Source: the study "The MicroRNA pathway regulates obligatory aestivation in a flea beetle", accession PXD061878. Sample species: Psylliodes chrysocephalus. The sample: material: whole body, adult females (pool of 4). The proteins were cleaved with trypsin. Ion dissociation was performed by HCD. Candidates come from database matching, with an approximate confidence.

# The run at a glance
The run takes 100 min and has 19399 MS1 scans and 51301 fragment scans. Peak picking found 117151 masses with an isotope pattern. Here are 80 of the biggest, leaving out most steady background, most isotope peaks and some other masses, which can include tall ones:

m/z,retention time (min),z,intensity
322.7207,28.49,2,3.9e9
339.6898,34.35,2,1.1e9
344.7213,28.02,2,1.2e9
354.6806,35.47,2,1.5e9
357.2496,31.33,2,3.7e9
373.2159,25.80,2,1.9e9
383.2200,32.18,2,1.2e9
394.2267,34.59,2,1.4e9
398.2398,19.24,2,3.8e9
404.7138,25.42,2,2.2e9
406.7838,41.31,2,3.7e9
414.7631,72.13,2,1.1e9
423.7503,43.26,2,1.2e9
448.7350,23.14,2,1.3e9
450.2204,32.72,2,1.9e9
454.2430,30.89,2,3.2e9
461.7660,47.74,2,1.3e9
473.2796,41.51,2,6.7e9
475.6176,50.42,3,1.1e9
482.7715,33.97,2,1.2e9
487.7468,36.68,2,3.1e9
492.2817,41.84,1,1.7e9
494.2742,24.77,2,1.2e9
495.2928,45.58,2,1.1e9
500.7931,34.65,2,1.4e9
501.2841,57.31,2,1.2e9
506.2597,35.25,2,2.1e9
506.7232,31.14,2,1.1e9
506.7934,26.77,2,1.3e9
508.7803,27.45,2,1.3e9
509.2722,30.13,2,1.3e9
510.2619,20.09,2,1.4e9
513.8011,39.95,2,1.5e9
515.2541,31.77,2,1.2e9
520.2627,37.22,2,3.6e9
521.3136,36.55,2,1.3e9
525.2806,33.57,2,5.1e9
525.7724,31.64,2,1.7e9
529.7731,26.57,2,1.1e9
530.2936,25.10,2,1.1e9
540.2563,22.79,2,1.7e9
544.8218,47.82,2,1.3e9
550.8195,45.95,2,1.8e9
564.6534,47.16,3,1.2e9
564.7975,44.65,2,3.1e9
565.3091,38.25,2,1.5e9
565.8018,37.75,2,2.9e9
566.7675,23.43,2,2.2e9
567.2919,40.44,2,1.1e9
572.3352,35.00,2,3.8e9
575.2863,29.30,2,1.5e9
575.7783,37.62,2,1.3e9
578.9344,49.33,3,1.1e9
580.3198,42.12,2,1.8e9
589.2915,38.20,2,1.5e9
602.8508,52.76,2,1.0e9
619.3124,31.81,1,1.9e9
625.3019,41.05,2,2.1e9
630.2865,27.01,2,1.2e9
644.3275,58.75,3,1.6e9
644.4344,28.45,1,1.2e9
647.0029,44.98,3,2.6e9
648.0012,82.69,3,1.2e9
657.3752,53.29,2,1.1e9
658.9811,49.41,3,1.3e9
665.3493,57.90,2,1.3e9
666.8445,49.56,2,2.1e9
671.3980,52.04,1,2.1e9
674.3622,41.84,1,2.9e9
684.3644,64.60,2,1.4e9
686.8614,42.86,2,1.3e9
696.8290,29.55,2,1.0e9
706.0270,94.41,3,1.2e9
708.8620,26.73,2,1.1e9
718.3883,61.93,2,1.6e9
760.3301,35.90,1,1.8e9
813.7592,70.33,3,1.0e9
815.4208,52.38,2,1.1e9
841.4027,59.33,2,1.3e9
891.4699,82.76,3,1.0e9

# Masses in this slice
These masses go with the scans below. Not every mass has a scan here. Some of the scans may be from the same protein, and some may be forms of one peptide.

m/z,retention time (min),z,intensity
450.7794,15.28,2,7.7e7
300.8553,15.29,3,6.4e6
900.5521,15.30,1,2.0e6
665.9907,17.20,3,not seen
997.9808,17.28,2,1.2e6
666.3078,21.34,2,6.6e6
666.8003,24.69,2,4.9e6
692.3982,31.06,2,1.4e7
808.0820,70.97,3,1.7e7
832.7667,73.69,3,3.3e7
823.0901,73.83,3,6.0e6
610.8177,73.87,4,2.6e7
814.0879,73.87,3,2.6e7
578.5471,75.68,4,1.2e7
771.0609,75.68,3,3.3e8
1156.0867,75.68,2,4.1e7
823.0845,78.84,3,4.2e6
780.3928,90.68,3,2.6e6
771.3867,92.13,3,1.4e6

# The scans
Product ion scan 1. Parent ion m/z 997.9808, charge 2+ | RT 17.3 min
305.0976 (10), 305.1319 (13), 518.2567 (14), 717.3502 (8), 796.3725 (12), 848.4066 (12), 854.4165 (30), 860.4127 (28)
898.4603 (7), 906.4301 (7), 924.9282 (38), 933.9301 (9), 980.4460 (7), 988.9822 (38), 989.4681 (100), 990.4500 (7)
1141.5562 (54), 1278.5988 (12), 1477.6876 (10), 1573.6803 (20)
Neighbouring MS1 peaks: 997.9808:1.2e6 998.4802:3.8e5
Proposed peptide: LADELRAEQDHAQNQEK (confidence 98%)
Labelled peaks: 518.26 y4; 717.35 y6; 796.37 b14²⁺; 848.41 y14²⁺; 854.42 y7; 860.41 b15²⁺; 898.46 b8; 924.93 b16²⁺; 988.98 prec-H2O²⁺; 989.47 prec-NH3²⁺; 1141.56 b10; 1278.60 b11; 1477.69 b13

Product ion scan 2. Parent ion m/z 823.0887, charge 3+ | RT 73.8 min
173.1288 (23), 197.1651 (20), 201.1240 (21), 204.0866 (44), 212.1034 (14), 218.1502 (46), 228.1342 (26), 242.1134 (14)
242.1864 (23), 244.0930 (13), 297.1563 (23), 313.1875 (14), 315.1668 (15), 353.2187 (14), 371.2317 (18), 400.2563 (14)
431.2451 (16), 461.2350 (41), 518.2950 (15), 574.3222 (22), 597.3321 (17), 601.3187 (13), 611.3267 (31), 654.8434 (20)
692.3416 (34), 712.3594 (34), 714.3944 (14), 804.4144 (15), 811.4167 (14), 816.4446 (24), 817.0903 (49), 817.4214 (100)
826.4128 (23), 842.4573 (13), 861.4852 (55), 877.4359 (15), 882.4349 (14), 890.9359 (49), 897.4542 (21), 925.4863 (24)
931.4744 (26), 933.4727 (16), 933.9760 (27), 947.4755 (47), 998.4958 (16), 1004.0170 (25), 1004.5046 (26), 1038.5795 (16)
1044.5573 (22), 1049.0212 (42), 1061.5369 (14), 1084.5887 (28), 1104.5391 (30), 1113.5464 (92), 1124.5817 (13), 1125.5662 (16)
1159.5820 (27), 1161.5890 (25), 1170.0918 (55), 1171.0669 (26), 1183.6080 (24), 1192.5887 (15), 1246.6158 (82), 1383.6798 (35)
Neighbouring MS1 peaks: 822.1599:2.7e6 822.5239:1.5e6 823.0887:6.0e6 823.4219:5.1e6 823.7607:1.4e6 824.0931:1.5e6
Proposed peptide: KLETELQT(+27.99)LHSDLDELLNEAK (confidence 85%)
Labelled peaks: 201.12 y2-NH3; 218.15 y2; 228.13 int LN; 242.19 b2; 244.09 int NE; 353.22 b3-H2O; 371.23 b3; 461.24 y4; 574.32 y5; 601.32 b5; 611.33 b10²⁺; 654.84 b11²⁺; 692.34 y12²⁺; 712.36 b12²⁺; 816.44 y7; 817.09 prec-H2O³⁺; 817.42 prec-NH3³⁺; 826.41 b14²⁺; 842.46 b7; 877.44 y15²⁺; 890.94 b15²⁺; 931.47 y8; 933.98 y16²⁺; 947.48 b16²⁺; 998.50 y17²⁺; 1004.02 b17²⁺; 1044.56 y9; 1049.02 y18²⁺; 1084.59 b9; 1104.54 y19-H2O²⁺; 1113.55 y19²⁺; 1125.57 b19²⁺; 1159.58 y10; 1170.09 y20²⁺; 1246.62 y11; 1383.68 y12

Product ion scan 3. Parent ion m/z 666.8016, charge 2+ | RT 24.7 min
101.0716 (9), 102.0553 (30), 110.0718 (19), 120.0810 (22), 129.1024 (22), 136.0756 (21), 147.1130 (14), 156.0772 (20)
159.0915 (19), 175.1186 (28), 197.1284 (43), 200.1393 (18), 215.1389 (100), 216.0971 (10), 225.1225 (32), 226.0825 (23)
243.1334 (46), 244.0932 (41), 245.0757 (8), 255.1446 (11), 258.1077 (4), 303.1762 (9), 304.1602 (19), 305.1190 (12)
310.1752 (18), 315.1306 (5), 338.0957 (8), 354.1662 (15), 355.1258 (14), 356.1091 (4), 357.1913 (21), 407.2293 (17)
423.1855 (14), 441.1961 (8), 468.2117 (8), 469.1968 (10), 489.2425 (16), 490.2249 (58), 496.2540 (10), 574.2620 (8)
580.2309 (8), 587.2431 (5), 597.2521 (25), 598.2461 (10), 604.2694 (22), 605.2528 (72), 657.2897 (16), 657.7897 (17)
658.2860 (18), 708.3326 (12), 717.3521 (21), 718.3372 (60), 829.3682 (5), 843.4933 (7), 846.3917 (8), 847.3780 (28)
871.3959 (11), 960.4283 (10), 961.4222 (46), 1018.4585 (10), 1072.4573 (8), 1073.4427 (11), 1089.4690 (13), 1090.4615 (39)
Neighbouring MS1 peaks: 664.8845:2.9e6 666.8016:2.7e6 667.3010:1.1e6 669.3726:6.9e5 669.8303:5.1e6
Proposed peptide: ELENELDGEQ(+0.98)R (confidence 95%)
Labelled peaks: 102.06 a1; 175.12 y1; 215.14 a2; 216.10 int EN-CO; 225.12 b2-H2O; 226.08 int EN-H2O; 243.13 b2; 244.09 int EN; 304.16 y2; 354.17 b3-H2O; 468.21 b4-H2O; 469.20 b4-NH3; 490.22 y4; 587.24 y5-H2O; 597.25 b5-H2O; 605.25 y5; 657.79 prec-H2O²⁺; 658.29 prec-NH3²⁺; 718.34 y6; 829.37 y7-H2O; 847.38 y7; 961.42 y8; 1072.46 y9-H2O; 1073.44 y9-NH3; 1090.46 y9

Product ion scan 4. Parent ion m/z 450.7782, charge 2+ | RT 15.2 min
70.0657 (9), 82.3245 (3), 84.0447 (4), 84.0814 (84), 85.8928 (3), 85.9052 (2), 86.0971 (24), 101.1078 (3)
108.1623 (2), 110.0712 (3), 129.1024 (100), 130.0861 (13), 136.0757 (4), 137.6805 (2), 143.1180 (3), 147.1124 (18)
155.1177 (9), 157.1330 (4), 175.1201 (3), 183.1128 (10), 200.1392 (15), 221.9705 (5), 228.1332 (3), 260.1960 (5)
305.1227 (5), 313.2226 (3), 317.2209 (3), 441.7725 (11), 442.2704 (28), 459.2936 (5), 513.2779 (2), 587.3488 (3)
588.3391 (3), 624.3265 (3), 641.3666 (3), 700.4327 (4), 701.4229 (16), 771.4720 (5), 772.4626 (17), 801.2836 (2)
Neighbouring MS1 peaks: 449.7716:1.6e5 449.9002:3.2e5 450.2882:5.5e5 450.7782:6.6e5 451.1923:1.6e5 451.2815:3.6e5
Proposed peptide: KALEAQIK (confidence 99%)
Labelled peaks: 84.04 imm(E-H2O); 84.08 imm(K-NH3); 86.10 imm(L/I); 101.11 a1; 129.10 y1-H2O; 130.09 y1-NH3; 147.11 y1; 183.11 b2-NH3; 200.14 b2; 260.20 y2; 313.22 b3; 441.77 prec-H2O²⁺; 442.27 b4; 459.29 y4; 588.34 y5; 624.33 b6-NH3; 641.37 b6; 701.42 y6; 772.46 y7

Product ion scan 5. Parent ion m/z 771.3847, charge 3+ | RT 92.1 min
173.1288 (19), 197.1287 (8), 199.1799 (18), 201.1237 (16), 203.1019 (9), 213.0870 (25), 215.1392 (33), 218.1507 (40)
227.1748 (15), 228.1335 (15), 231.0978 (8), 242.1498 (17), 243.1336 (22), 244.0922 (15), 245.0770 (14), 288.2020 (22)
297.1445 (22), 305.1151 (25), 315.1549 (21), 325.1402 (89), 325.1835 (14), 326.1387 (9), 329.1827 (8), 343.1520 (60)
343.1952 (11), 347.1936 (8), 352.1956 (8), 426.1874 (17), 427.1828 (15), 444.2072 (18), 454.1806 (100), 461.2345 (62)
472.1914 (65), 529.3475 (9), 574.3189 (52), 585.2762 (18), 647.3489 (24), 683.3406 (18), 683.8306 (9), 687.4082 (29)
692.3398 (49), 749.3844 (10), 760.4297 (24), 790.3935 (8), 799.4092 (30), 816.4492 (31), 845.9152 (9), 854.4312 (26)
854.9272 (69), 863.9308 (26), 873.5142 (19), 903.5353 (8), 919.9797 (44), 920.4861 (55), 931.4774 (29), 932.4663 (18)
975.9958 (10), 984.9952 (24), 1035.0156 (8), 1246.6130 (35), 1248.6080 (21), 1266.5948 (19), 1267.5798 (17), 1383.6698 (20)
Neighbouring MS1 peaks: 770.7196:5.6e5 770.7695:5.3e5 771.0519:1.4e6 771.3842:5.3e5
Against scan 2, the neutral mass is about 155.11 Da lighter. Shared peaks include scan 2's y2, y4, y5, y7, y8, y11, y12 and y12²⁺.
Proposed peptide: LETELQ(+0.98)TLHSDLDELLNEAK (confidence 95%)
Labelled peaks: 199.18 int LL-CO; 201.12 y2-NH3; 203.10 int ET-CO; 213.09 int ET-H2O; 215.14 a2; 218.15 y2; 227.17 int LL; 228.13 int LN; 231.10 int ET; 243.13 b2; 244.09 int NE; 245.08 int DE; 329.18 y3-H2O; 347.19 y3; 444.21 y4-NH3; 461.23 y4; 574.32 y5; 683.34 y12-H2O²⁺; 683.83 y12-NH3²⁺; 687.41 y6; 692.34 y12²⁺; 790.39 y14-H2O²⁺; 799.41 y14²⁺; 816.45 y7; 854.93 y15-H2O²⁺; 863.93 y15²⁺; 920.49 y16²⁺; 931.48 y8; 976.00 y17-H2O²⁺; 985.00 y17²⁺; 1246.61 y11; 1383.67 y12

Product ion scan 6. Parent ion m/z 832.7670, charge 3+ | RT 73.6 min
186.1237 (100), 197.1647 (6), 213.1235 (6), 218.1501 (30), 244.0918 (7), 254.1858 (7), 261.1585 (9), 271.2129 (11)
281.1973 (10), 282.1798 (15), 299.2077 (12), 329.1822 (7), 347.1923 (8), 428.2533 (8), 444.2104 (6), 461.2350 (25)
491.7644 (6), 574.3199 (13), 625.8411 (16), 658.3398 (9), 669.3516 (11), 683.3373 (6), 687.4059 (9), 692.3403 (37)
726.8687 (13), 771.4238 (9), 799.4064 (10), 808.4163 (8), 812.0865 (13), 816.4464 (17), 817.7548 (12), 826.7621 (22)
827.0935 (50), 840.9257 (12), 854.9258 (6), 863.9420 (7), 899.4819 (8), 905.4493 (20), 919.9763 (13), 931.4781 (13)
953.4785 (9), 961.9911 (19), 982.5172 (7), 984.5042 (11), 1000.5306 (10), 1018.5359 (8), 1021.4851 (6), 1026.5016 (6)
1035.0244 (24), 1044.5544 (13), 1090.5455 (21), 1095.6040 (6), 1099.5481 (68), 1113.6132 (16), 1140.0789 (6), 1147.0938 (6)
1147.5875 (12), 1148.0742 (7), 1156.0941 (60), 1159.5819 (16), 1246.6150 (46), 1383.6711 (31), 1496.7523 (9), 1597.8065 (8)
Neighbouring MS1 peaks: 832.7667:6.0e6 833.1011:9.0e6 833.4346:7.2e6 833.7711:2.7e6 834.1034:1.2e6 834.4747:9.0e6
Relative to scan 2, the neutral mass is about 29.03 Da heavier. The peaks in common include that scan's y5, y7, y8, y9, y10, y11, y12 and y12²⁺. Shifted by that mass, divided by the ion's charge: scan 2's b9 to 1113.61, b10²⁺ to 625.84, b11²⁺ to 669.35, b12²⁺ to 726.87, b14²⁺ to 840.93.
Proposed peptide: (+57.02)-KLETELQTLHSDLDELLNEAK (confidence 65%) or K(+57.02)LETELQTLHSDLDELLNEAK (confidence 25%)
Too few site-determining ions to place the modification firmly.
Labelled peaks, taking the likeliest candidate: 186.12 b1; 218.15 y2; 244.09 int NE; 271.21 a2; 281.20 b2-H2O; 282.18 b2-NH3; 299.21 b2; 329.18 y3-H2O; 347.19 y3; 428.25 b3; 444.21 y4-NH3; 461.24 y4; 491.76 b8-H2O²⁺; 574.32 y5; 625.84 b10²⁺; 658.34 b5; 669.35 b11²⁺; 683.34 y12-H2O²⁺; 687.41 y6; 692.34 y12²⁺; 726.87 b12²⁺; 771.42 b6; 799.41 y14²⁺; 816.45 y7; 826.76 prec-H2O³⁺; 827.09 prec-NH3³⁺; 840.93 b14²⁺; 854.93 y15-NH3²⁺; 899.48 b7; 905.45 b15²⁺; 919.98 y16²⁺; 931.48 y8; 953.48 b16-NH3²⁺; 961.99 b16²⁺; 982.52 b8-H2O; 984.50 y17²⁺; 1000.53 b8; 1018.54 b17²⁺; 1026.50 y18-NH3²⁺; 1035.02 y18²⁺; 1044.55 y9; 1090.55 y19-H2O²⁺; 1095.60 b9-H2O; 1099.55 y19²⁺; 1113.61 b9; 1140.08 b19²⁺; 1156.09 y20²⁺; 1159.58 y10; 1246.62 y11; 1383.67 y12; 1496.75 y13; 1597.81 y14

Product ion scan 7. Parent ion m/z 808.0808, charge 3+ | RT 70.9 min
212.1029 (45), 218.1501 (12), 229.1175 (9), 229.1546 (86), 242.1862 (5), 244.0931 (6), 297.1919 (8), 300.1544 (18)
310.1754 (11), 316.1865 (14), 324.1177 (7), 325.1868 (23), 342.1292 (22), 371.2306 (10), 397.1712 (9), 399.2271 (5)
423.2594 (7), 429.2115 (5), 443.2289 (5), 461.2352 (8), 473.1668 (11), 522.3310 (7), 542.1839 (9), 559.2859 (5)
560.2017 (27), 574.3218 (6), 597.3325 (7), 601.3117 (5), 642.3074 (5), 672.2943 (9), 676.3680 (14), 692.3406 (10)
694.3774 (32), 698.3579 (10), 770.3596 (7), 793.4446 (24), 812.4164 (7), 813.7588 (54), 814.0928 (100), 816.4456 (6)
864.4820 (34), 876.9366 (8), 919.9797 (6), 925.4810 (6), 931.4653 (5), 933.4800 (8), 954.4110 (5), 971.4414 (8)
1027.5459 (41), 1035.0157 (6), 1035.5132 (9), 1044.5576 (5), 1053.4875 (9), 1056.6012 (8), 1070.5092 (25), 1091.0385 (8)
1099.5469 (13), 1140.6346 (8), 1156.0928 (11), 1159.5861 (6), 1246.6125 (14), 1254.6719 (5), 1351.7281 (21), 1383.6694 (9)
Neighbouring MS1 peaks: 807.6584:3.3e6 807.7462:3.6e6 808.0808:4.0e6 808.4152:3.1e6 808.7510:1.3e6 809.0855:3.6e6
Proposed peptide: IDAVNEQSNVPNIYAVGDVLYK selected as M+1 (confidence 90%)
Labelled peaks: 229.12 b2; 300.15 b3; 310.18 y2; 325.19 int PNI; 371.23 a4; 399.23 b4; 423.26 y3; 429.21 int QSNV; 522.33 y4; 559.29 int PNIYA; 642.31 b6; 676.37 y12²⁺; 694.38 y6; 770.36 b7; 793.44 y7; 864.48 y8; 954.41 b9-NH3; 971.44 b9; 1027.55 y9; 1053.49 b10-NH3; 1070.51 b10; 1140.63 y10; 1254.67 y11; 1351.73 y12

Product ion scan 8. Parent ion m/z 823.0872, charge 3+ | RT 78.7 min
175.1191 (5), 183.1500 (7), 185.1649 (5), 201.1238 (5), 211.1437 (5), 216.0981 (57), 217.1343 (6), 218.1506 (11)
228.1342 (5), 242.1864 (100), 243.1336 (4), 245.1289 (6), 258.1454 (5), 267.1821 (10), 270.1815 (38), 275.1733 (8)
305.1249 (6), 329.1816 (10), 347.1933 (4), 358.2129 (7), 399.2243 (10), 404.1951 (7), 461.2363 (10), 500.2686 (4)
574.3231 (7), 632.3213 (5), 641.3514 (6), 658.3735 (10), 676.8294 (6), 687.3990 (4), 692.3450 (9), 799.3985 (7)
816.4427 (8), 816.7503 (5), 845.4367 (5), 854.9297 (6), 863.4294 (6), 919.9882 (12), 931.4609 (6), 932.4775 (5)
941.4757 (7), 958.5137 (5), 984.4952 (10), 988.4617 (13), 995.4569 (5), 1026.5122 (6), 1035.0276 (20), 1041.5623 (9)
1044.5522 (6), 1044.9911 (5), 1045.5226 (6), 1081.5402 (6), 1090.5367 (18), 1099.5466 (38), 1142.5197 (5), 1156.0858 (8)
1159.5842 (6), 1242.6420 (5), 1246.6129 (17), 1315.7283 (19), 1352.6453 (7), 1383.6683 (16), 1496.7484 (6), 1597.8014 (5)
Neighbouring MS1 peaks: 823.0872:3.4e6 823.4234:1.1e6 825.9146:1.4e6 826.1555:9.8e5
The same precursor as scan 2, but 5 min later. A modification may sit on another residue here, which would move the fragments between the two sites. Recurring here: scan 2's y5, y7, y8, y9, y10, y11, y12 and y12²⁺.
Proposed peptide: K(+27.99)LETELQTLHSDLDELLNEAK (confidence 85%) or (+27.99)-KLETELQTLHSDLDELLNEAK (confidence 5%)
Too few site-determining ions to place the modification firmly.
Labelled peaks, taking the likeliest candidate: 201.12 y2-NH3; 218.15 y2; 228.13 int LN; 242.19 a2; 243.13 int LE; 270.18 b2; 329.18 y3-H2O; 347.19 y3; 399.22 b3; 461.24 y4; 500.27 b4; 574.32 y5; 687.40 y6; 692.35 y12²⁺; 799.40 y14²⁺; 816.44 y7; 854.93 y15-NH3²⁺; 863.43 y15²⁺; 919.99 y16²⁺; 931.46 y8; 984.50 y17²⁺; 1026.51 y18-NH3²⁺; 1035.03 y18²⁺; 1044.55 y9; 1090.54 y19-H2O²⁺; 1099.55 y19²⁺; 1156.09 y20²⁺; 1159.58 y10; 1246.61 y11; 1383.67 y12; 1496.75 y13; 1597.80 y14

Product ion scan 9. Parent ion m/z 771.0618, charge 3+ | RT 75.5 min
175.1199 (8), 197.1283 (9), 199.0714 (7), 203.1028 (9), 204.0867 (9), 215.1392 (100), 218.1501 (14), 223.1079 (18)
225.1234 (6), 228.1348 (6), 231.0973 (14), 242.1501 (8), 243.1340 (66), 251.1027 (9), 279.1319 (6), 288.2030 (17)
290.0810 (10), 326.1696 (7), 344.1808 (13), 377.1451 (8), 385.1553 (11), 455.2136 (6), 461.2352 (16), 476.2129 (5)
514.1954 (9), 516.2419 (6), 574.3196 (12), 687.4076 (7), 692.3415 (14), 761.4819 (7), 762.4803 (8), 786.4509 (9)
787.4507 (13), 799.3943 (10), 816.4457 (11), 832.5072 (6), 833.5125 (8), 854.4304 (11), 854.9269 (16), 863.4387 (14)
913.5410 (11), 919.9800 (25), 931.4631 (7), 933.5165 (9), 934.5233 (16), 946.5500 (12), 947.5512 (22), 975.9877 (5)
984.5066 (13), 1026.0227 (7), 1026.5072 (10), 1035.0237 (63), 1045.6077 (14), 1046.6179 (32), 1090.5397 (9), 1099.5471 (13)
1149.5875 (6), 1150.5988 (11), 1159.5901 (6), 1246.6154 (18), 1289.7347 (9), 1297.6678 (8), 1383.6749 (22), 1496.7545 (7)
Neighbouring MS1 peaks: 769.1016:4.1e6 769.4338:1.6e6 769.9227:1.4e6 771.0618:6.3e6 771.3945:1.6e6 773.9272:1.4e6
Compared with scan 5, this peptide measures about 0.97 Da lighter. The peaks in common include that scan's y4, y5, y6, y7, y8, y11, y12 and y12²⁺. Shifted by that mass, divided by the ion's charge: that scan's y15²⁺ to 863.44, y17²⁺ to 984.51.
Proposed peptide: LETELQTLHSDLDELLNEAK (confidence 99%)
Labelled peaks: 203.10 int ET-CO; 215.14 a2; 218.15 y2; 225.12 b2-H2O; 228.13 int LN; 231.10 int ET; 242.15 int LQ; 243.13 b2; 326.17 b3-H2O; 344.18 b3; 455.21 b4-H2O; 461.24 y4; 574.32 y5; 687.41 y6; 692.34 y12²⁺; 816.45 y7; 854.43 y15-H2O²⁺; 854.93 y15-NH3²⁺; 863.44 y15²⁺; 919.98 y16²⁺; 931.46 y8; 975.99 y17-NH3²⁺; 984.51 y17²⁺; 1026.02 y18-H2O²⁺; 1026.51 y18-NH3²⁺; 1035.02 y18²⁺; 1090.54 y19-H2O²⁺; 1099.55 y19²⁺; 1159.59 y10; 1246.62 y11; 1383.67 y12; 1496.75 y13

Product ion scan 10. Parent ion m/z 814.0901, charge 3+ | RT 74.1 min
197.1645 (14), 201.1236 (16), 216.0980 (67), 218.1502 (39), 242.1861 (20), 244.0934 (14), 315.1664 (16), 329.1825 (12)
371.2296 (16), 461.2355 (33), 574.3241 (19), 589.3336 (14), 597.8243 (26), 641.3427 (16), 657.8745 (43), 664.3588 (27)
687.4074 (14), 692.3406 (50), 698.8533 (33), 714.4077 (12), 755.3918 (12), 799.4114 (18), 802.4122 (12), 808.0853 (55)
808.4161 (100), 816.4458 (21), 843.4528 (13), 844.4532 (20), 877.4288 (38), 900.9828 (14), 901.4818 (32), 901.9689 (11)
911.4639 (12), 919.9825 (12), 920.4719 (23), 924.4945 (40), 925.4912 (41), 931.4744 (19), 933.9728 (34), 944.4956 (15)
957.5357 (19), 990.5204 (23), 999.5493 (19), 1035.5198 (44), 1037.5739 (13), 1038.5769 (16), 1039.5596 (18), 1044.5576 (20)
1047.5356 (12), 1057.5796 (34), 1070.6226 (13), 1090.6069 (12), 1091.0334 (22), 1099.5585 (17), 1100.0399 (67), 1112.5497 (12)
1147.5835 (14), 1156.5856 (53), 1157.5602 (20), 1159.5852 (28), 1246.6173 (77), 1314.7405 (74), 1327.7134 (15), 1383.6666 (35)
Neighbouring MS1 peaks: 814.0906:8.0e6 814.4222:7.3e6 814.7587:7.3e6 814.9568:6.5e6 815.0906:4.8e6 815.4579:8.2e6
Against scan 5, the neutral mass is about 128.12 Da heavier. Recurring here: scan 5's y6, y7, y8, y11, y12, y12²⁺, y14²⁺ and y16²⁺.
Proposed peptide: KLETELQ(+0.98)TLHSDLDELLNEAK (confidence 99%)
Labelled peaks: 201.12 y2-NH3; 216.10 int NE-CO; 218.15 y2; 242.19 b2; 244.09 int NE; 329.18 y3-H2O; 371.23 b3; 461.24 y4; 574.32 y5; 597.82 b10²⁺; 641.34 b11²⁺; 687.41 y6; 692.34 y12²⁺; 698.85 b12²⁺; 714.41 b6; 755.39 b13²⁺; 799.41 y14²⁺; 808.09 prec-H2O³⁺; 808.42 prec-NH3³⁺; 816.45 y7; 843.45 b7; 877.43 b15²⁺; 911.46 y16-H2O²⁺; 920.47 y16²⁺; 931.47 y8; 933.97 b16²⁺; 944.50 b8; 990.52 b17²⁺; 1035.52 y18²⁺; 1039.56 b9-H2O; 1044.56 y9; 1047.54 b18²⁺; 1057.58 b9; 1091.03 y19-H2O²⁺; 1100.04 y19²⁺; 1147.58 b20²⁺; 1156.59 y20²⁺; 1159.59 y10; 1246.62 y11; 1383.67 y12

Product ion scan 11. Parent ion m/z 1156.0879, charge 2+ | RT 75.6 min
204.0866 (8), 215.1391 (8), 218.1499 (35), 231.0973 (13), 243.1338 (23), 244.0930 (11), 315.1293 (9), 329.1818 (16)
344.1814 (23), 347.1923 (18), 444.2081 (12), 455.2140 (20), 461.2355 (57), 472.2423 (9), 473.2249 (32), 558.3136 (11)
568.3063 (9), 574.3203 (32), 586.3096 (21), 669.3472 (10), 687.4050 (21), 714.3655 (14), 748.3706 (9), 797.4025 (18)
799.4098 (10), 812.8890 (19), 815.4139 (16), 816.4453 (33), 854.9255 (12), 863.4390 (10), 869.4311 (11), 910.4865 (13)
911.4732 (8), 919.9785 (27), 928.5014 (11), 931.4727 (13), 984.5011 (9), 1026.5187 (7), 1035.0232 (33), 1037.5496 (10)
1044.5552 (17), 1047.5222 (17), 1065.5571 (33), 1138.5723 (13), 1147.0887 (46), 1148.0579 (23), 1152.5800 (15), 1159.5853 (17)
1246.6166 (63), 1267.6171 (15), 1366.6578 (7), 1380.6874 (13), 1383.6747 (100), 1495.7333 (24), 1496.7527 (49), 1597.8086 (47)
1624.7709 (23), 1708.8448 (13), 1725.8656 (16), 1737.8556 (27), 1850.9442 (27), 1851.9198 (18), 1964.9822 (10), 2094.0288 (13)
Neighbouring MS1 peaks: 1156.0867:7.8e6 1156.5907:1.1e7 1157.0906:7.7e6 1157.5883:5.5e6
The same neutral mass as scan 9, at another charge and at about the same time. The peaks in common include scan 9's y10, y11, y12, y13, y15²⁺, y16²⁺, y17²⁺ and y18²⁺.
Proposed peptide: LETELQTLHSDLDELLNEAK (confidence 99%)
Labelled peaks: 215.14 a2; 218.15 y2; 231.10 int ET; 243.13 b2; 244.09 int NE; 315.13 int NEA; 329.18 y3-H2O; 344.18 b3; 347.19 y3; 444.21 y4-NH3; 455.21 b4-H2O; 461.24 y4; 472.24 int TELQ; 473.22 b4; 558.31 a5; 574.32 y5; 586.31 b5; 687.41 y6; 714.37 b6; 748.37 b13²⁺; 797.40 b7-H2O; 799.41 y14²⁺; 812.89 b14²⁺; 815.41 b7; 816.45 y7; 854.93 y15-NH3²⁺; 863.44 y15²⁺; 869.43 b15²⁺; 910.49 b8-H2O; 911.47 b8-NH3; 919.98 y16²⁺; 928.50 b8; 931.47 y8; 984.50 y17²⁺; 1026.52 y18-NH3²⁺; 1035.02 y18²⁺; 1044.56 y9; 1047.52 b18²⁺; 1065.56 b9; 1147.09 prec-H2O²⁺; 1152.58 b10; 1159.59 y10; 1246.62 y11; 1267.62 b11; 1366.66 y12-NH3; 1383.67 y12; 1495.73 b13; 1496.75 y13; 1597.81 y14; 1624.77 b14; 1708.84 y15-NH3; 1725.87 y15; 1737.86 b15; 1850.94 b16; 1964.98 b17; 2094.03 b18

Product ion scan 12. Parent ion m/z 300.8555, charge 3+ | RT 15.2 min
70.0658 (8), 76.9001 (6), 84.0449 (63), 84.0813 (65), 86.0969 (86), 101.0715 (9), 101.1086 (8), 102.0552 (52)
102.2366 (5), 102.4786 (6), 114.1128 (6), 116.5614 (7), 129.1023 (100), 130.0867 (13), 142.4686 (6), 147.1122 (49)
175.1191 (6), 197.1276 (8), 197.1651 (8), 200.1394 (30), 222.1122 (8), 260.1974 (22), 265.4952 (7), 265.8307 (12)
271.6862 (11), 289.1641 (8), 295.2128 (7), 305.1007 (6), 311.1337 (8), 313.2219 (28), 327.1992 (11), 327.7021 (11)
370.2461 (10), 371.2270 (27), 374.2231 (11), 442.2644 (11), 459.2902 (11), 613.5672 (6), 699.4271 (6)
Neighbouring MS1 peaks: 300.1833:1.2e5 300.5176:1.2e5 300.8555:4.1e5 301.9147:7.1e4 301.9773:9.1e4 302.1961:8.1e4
The same neutral mass as scan 4, at another charge and at about the same time. Shared peaks include that scan's b2, b3, b4, y1, y2 and y4.
Proposed peptide: KALEAQIK (confidence 98%)
Labelled peaks: 84.04 imm(E-H2O); 84.08 imm(K-NH3); 86.10 imm(L/I); 101.07 imm(Q); 101.11 a1; 102.06 imm(E); 129.10 y1-H2O; 130.09 y1-NH3; 147.11 y1; 200.14 b2; 260.20 y2; 295.21 b3-H2O; 313.22 b3; 370.25 y3-H2O; 371.23 y3-NH3; 442.26 b4; 459.29 y4

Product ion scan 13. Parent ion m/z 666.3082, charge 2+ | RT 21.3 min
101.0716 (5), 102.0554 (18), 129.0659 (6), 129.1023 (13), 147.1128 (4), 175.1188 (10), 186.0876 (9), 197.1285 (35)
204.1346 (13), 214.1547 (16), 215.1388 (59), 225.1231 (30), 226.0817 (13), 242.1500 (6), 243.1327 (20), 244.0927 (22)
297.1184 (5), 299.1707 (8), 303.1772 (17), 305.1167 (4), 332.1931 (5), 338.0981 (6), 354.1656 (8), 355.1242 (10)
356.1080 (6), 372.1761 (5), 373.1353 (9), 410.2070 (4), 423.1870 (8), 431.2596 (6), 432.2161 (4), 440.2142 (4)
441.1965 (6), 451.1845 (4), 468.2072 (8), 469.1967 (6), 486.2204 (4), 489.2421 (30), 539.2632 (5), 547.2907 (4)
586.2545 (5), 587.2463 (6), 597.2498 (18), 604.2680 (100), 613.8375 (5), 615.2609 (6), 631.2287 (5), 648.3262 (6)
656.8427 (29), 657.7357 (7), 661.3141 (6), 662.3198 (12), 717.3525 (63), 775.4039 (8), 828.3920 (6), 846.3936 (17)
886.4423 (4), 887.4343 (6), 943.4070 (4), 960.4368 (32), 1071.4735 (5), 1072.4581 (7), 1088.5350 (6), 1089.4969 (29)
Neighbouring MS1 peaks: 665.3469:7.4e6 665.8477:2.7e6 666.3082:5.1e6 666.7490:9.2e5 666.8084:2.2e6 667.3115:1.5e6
Against scan 3, this peptide measures about 0.99 Da lighter. The peaks in common include scan 3's b2 and y1. Shifted by that mass: scan 3's y2 to 303.18, y4 to 489.24, y5 to 604.27, y6 to 717.35, y7 to 846.39.
Proposed peptide: ELENELDGEQR (confidence 99%)
Labelled peaks: 101.07 imm(Q); 102.06 a1; 175.12 y1; 215.14 a2; 225.12 b2-H2O; 226.08 int EN-H2O; 243.13 b2; 244.09 int EN; 303.18 y2; 354.17 b3-H2O; 355.12 int ENE-H2O; 372.18 b3; 373.14 int ENE; 432.22 y3; 468.21 b4-H2O; 469.20 b4-NH3; 486.22 b4; 489.24 y4; 586.25 y5-H2O; 587.25 y5-NH3; 597.25 b5-H2O; 604.27 y5; 615.26 b5; 717.35 y6; 846.39 y7; 943.41 y8-NH3; 960.44 y8; 1071.47 y9-H2O; 1072.46 y9-NH3

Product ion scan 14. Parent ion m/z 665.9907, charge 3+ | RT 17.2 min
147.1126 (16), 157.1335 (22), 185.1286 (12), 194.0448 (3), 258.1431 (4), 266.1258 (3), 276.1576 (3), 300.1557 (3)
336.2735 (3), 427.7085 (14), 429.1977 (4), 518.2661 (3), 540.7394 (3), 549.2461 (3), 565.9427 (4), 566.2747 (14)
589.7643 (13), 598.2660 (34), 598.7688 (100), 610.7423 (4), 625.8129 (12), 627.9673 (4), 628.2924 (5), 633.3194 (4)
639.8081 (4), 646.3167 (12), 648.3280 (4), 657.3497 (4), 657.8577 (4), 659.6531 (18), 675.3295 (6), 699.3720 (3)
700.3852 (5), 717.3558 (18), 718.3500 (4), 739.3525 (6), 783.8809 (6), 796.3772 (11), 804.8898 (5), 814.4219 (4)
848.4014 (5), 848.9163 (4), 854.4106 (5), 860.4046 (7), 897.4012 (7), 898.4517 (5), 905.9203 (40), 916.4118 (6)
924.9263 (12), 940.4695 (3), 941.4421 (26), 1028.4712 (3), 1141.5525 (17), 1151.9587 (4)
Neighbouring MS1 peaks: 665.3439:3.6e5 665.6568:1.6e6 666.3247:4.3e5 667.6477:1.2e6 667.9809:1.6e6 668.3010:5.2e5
Proposed peptide: LADELRAEQDHAQNQEK selected as M+1 (confidence 99%)
Labelled peaks: 147.11 y1; 157.13 a2; 185.13 b2; 258.14 y2-H2O; 276.16 y2; 300.16 b3; 427.71 y7²⁺; 429.20 b4; 518.27 y4; 540.74 y9-NH3²⁺; 549.25 y9²⁺; 565.94 y14³⁺; 566.27 y14³⁺ iso1; 639.81 b11²⁺; 646.32 y5; 659.65 prec-H2O³⁺; 675.33 b12²⁺; 717.36 y6; 718.35 y12-H2O²⁺; 739.35 b13²⁺; 783.88 y13²⁺; 796.38 b14²⁺; 848.40 y14²⁺; 854.41 y7; 860.40 b15²⁺; 897.40 y15-NH3²⁺; 898.45 b8; 905.92 y15²⁺; 916.41 b16-NH3²⁺; 924.93 b16²⁺; 941.44 y16²⁺; 1141.55 b10

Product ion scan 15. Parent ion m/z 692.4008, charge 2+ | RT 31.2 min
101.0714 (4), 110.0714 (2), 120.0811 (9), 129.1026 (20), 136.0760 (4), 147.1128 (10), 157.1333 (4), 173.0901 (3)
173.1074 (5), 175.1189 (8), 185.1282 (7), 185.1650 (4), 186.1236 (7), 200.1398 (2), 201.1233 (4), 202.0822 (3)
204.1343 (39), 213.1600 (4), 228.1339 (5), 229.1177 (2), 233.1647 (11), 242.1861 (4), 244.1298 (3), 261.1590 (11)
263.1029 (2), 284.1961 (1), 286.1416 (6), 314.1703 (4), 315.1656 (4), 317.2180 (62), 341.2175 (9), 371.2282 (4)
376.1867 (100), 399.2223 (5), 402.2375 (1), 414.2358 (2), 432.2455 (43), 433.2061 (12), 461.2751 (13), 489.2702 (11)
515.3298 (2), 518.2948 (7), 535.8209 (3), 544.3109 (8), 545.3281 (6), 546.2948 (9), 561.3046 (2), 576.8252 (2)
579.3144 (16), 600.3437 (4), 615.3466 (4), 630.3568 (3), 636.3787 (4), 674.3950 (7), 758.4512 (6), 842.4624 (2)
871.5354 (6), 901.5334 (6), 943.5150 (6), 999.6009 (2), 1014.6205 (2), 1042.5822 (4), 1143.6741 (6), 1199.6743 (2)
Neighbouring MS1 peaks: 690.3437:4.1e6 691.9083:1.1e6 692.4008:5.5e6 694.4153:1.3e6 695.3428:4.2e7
Proposed peptide: ALEAQIKDLQVR (confidence 90%)
Labelled peaks: 101.07 imm(Q); 157.13 a2; 175.12 y1; 185.13 b2; 314.17 b3; 515.33 y4; 535.82 y9²⁺; 600.34 y10²⁺; 630.36 y5; 758.45 y6; 871.54 y7; 999.60 y8; 1199.67 y10

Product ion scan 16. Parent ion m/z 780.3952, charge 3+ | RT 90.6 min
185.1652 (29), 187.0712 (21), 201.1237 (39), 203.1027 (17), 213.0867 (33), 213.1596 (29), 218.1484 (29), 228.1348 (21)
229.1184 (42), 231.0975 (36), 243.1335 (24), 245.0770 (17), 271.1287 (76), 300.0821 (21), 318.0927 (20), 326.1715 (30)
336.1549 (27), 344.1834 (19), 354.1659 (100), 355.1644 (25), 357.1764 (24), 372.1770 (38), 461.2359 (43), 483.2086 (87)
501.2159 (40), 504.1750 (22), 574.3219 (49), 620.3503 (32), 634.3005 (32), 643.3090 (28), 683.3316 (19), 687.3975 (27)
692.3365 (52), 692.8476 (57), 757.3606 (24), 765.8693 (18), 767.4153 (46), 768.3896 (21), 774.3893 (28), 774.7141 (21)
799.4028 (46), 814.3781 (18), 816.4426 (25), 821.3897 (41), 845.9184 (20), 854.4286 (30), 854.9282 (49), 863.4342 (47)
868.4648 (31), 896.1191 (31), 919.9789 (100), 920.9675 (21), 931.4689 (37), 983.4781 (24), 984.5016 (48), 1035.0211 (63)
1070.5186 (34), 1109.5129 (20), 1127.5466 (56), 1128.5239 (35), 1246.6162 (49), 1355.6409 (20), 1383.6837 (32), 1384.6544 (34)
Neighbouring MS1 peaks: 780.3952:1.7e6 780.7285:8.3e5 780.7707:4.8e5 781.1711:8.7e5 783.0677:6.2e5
Against scan 9, the neutral mass is about 28.00 Da heavier. The peaks in common include scan 9's y8, y11, y12, y12²⁺, y15²⁺, y16²⁺, y17²⁺ and y18²⁺. Moved by the same mass: scan 9's b2 to 271.13, b3 to 372.18.
Proposed peptide: (+27.99)-LETELQTLHSDLDELLNEAK (confidence 80%)
Labelled peaks: 201.12 y2-NH3; 203.10 int ET-CO; 213.09 int ET-H2O; 218.15 y2; 228.13 int LN; 229.12 int DL; 231.10 int ET; 243.13 a2; 245.08 int DE; 271.13 b2; 344.18 a3; 354.17 b3-H2O; 357.18 int LNE; 372.18 b3; 461.24 y4; 483.21 b4-H2O; 501.22 b4; 574.32 y5; 683.33 y12-H2O²⁺; 687.40 y6; 692.34 y12²⁺; 774.39 prec-H2O³⁺; 774.71 prec-NH3³⁺; 799.40 y14²⁺; 816.44 y7; 854.43 y15-H2O²⁺; 854.93 y15-NH3²⁺; 863.43 y15²⁺; 919.98 y16²⁺; 931.47 y8; 984.50 y17²⁺; 1035.02 y18²⁺; 1246.62 y11; 1383.68 y12

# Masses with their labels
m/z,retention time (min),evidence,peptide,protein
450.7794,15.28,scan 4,KALEAQIK,"Myosin heavy chain, muscle (A0A9P0CBR1)"
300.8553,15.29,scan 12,KALEAQIK,"Myosin heavy chain, muscle (A0A9P0CBR1)"
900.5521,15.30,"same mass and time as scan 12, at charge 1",KALEAQIK,"Myosin heavy chain, muscle (A0A9P0CBR1)"
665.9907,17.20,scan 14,LADELRAEQDHAQNQEK selected as M+1,"Myosin heavy chain, muscle (A0A9P0CBR1)"
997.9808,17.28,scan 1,LADELRAEQDHAQNQEK,"Myosin heavy chain, muscle (A0A9P0CBR1)"
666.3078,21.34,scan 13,ELENELDGEQR,"Myosin heavy chain, muscle (A0A9P0CBR1)"
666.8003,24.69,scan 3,ELENELDGEQ(+0.98)R,"Myosin heavy chain, muscle (A0A9P0CBR1)"
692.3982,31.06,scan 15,ALEAQIKDLQVR,"Myosin heavy chain, muscle (A0A9P0CBR1)"
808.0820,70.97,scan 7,IDAVNEQSNVPNIYAVGDVLYK selected as M+1,thioredoxin-disulfide reductase (NADPH) (A0A9P0GGZ1)
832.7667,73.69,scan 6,(+57.02)-KLETELQTLHSDLDELLNEAK (site uncertain),"Myosin heavy chain, muscle (A0A9P0CBR1)"
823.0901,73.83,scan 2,KLETELQT(+27.99)LHSDLDELLNEAK,"Myosin heavy chain, muscle (A0A9P0CBR1)"
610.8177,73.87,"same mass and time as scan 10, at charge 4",KLETELQ(+0.98)TLHSDLDELLNEAK,"Myosin heavy chain, muscle (A0A9P0CBR1)"
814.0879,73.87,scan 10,KLETELQ(+0.98)TLHSDLDELLNEAK,"Myosin heavy chain, muscle (A0A9P0CBR1)"
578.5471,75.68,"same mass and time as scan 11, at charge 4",LETELQTLHSDLDELLNEAK,"Myosin heavy chain, muscle (A0A9P0CBR1)"
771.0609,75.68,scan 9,LETELQTLHSDLDELLNEAK,"Myosin heavy chain, muscle (A0A9P0CBR1)"
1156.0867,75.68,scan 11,LETELQTLHSDLDELLNEAK,"Myosin heavy chain, muscle (A0A9P0CBR1)"
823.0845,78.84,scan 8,K(+27.99)LETELQTLHSDLDELLNEAK (site uncertain),"Myosin heavy chain, muscle (A0A9P0CBR1)"
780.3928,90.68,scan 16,(+27.99)-LETELQTLHSDLDELLNEAK (uncertain),"Myosin heavy chain, muscle (A0A9P0CBR1), if the peptide is right"
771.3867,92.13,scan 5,LETELQ(+0.98)TLHSDLDELLNEAK,"Myosin heavy chain, muscle (A0A9P0CBR1)"

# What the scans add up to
- Scans 1, 2, 3, 4, 5, 6, 8, 9, 10, 11, 12, 13, 14 and 15: 6 peptides of Myosin heavy chain, muscle (PSYICH_LOCUS1747, A0A9P0CBR1). These scans cover residues 1726-1746, 1762-1778, 1781-1793 and 1818-1828 of its 1962 residues. Scan 16 may belong here too.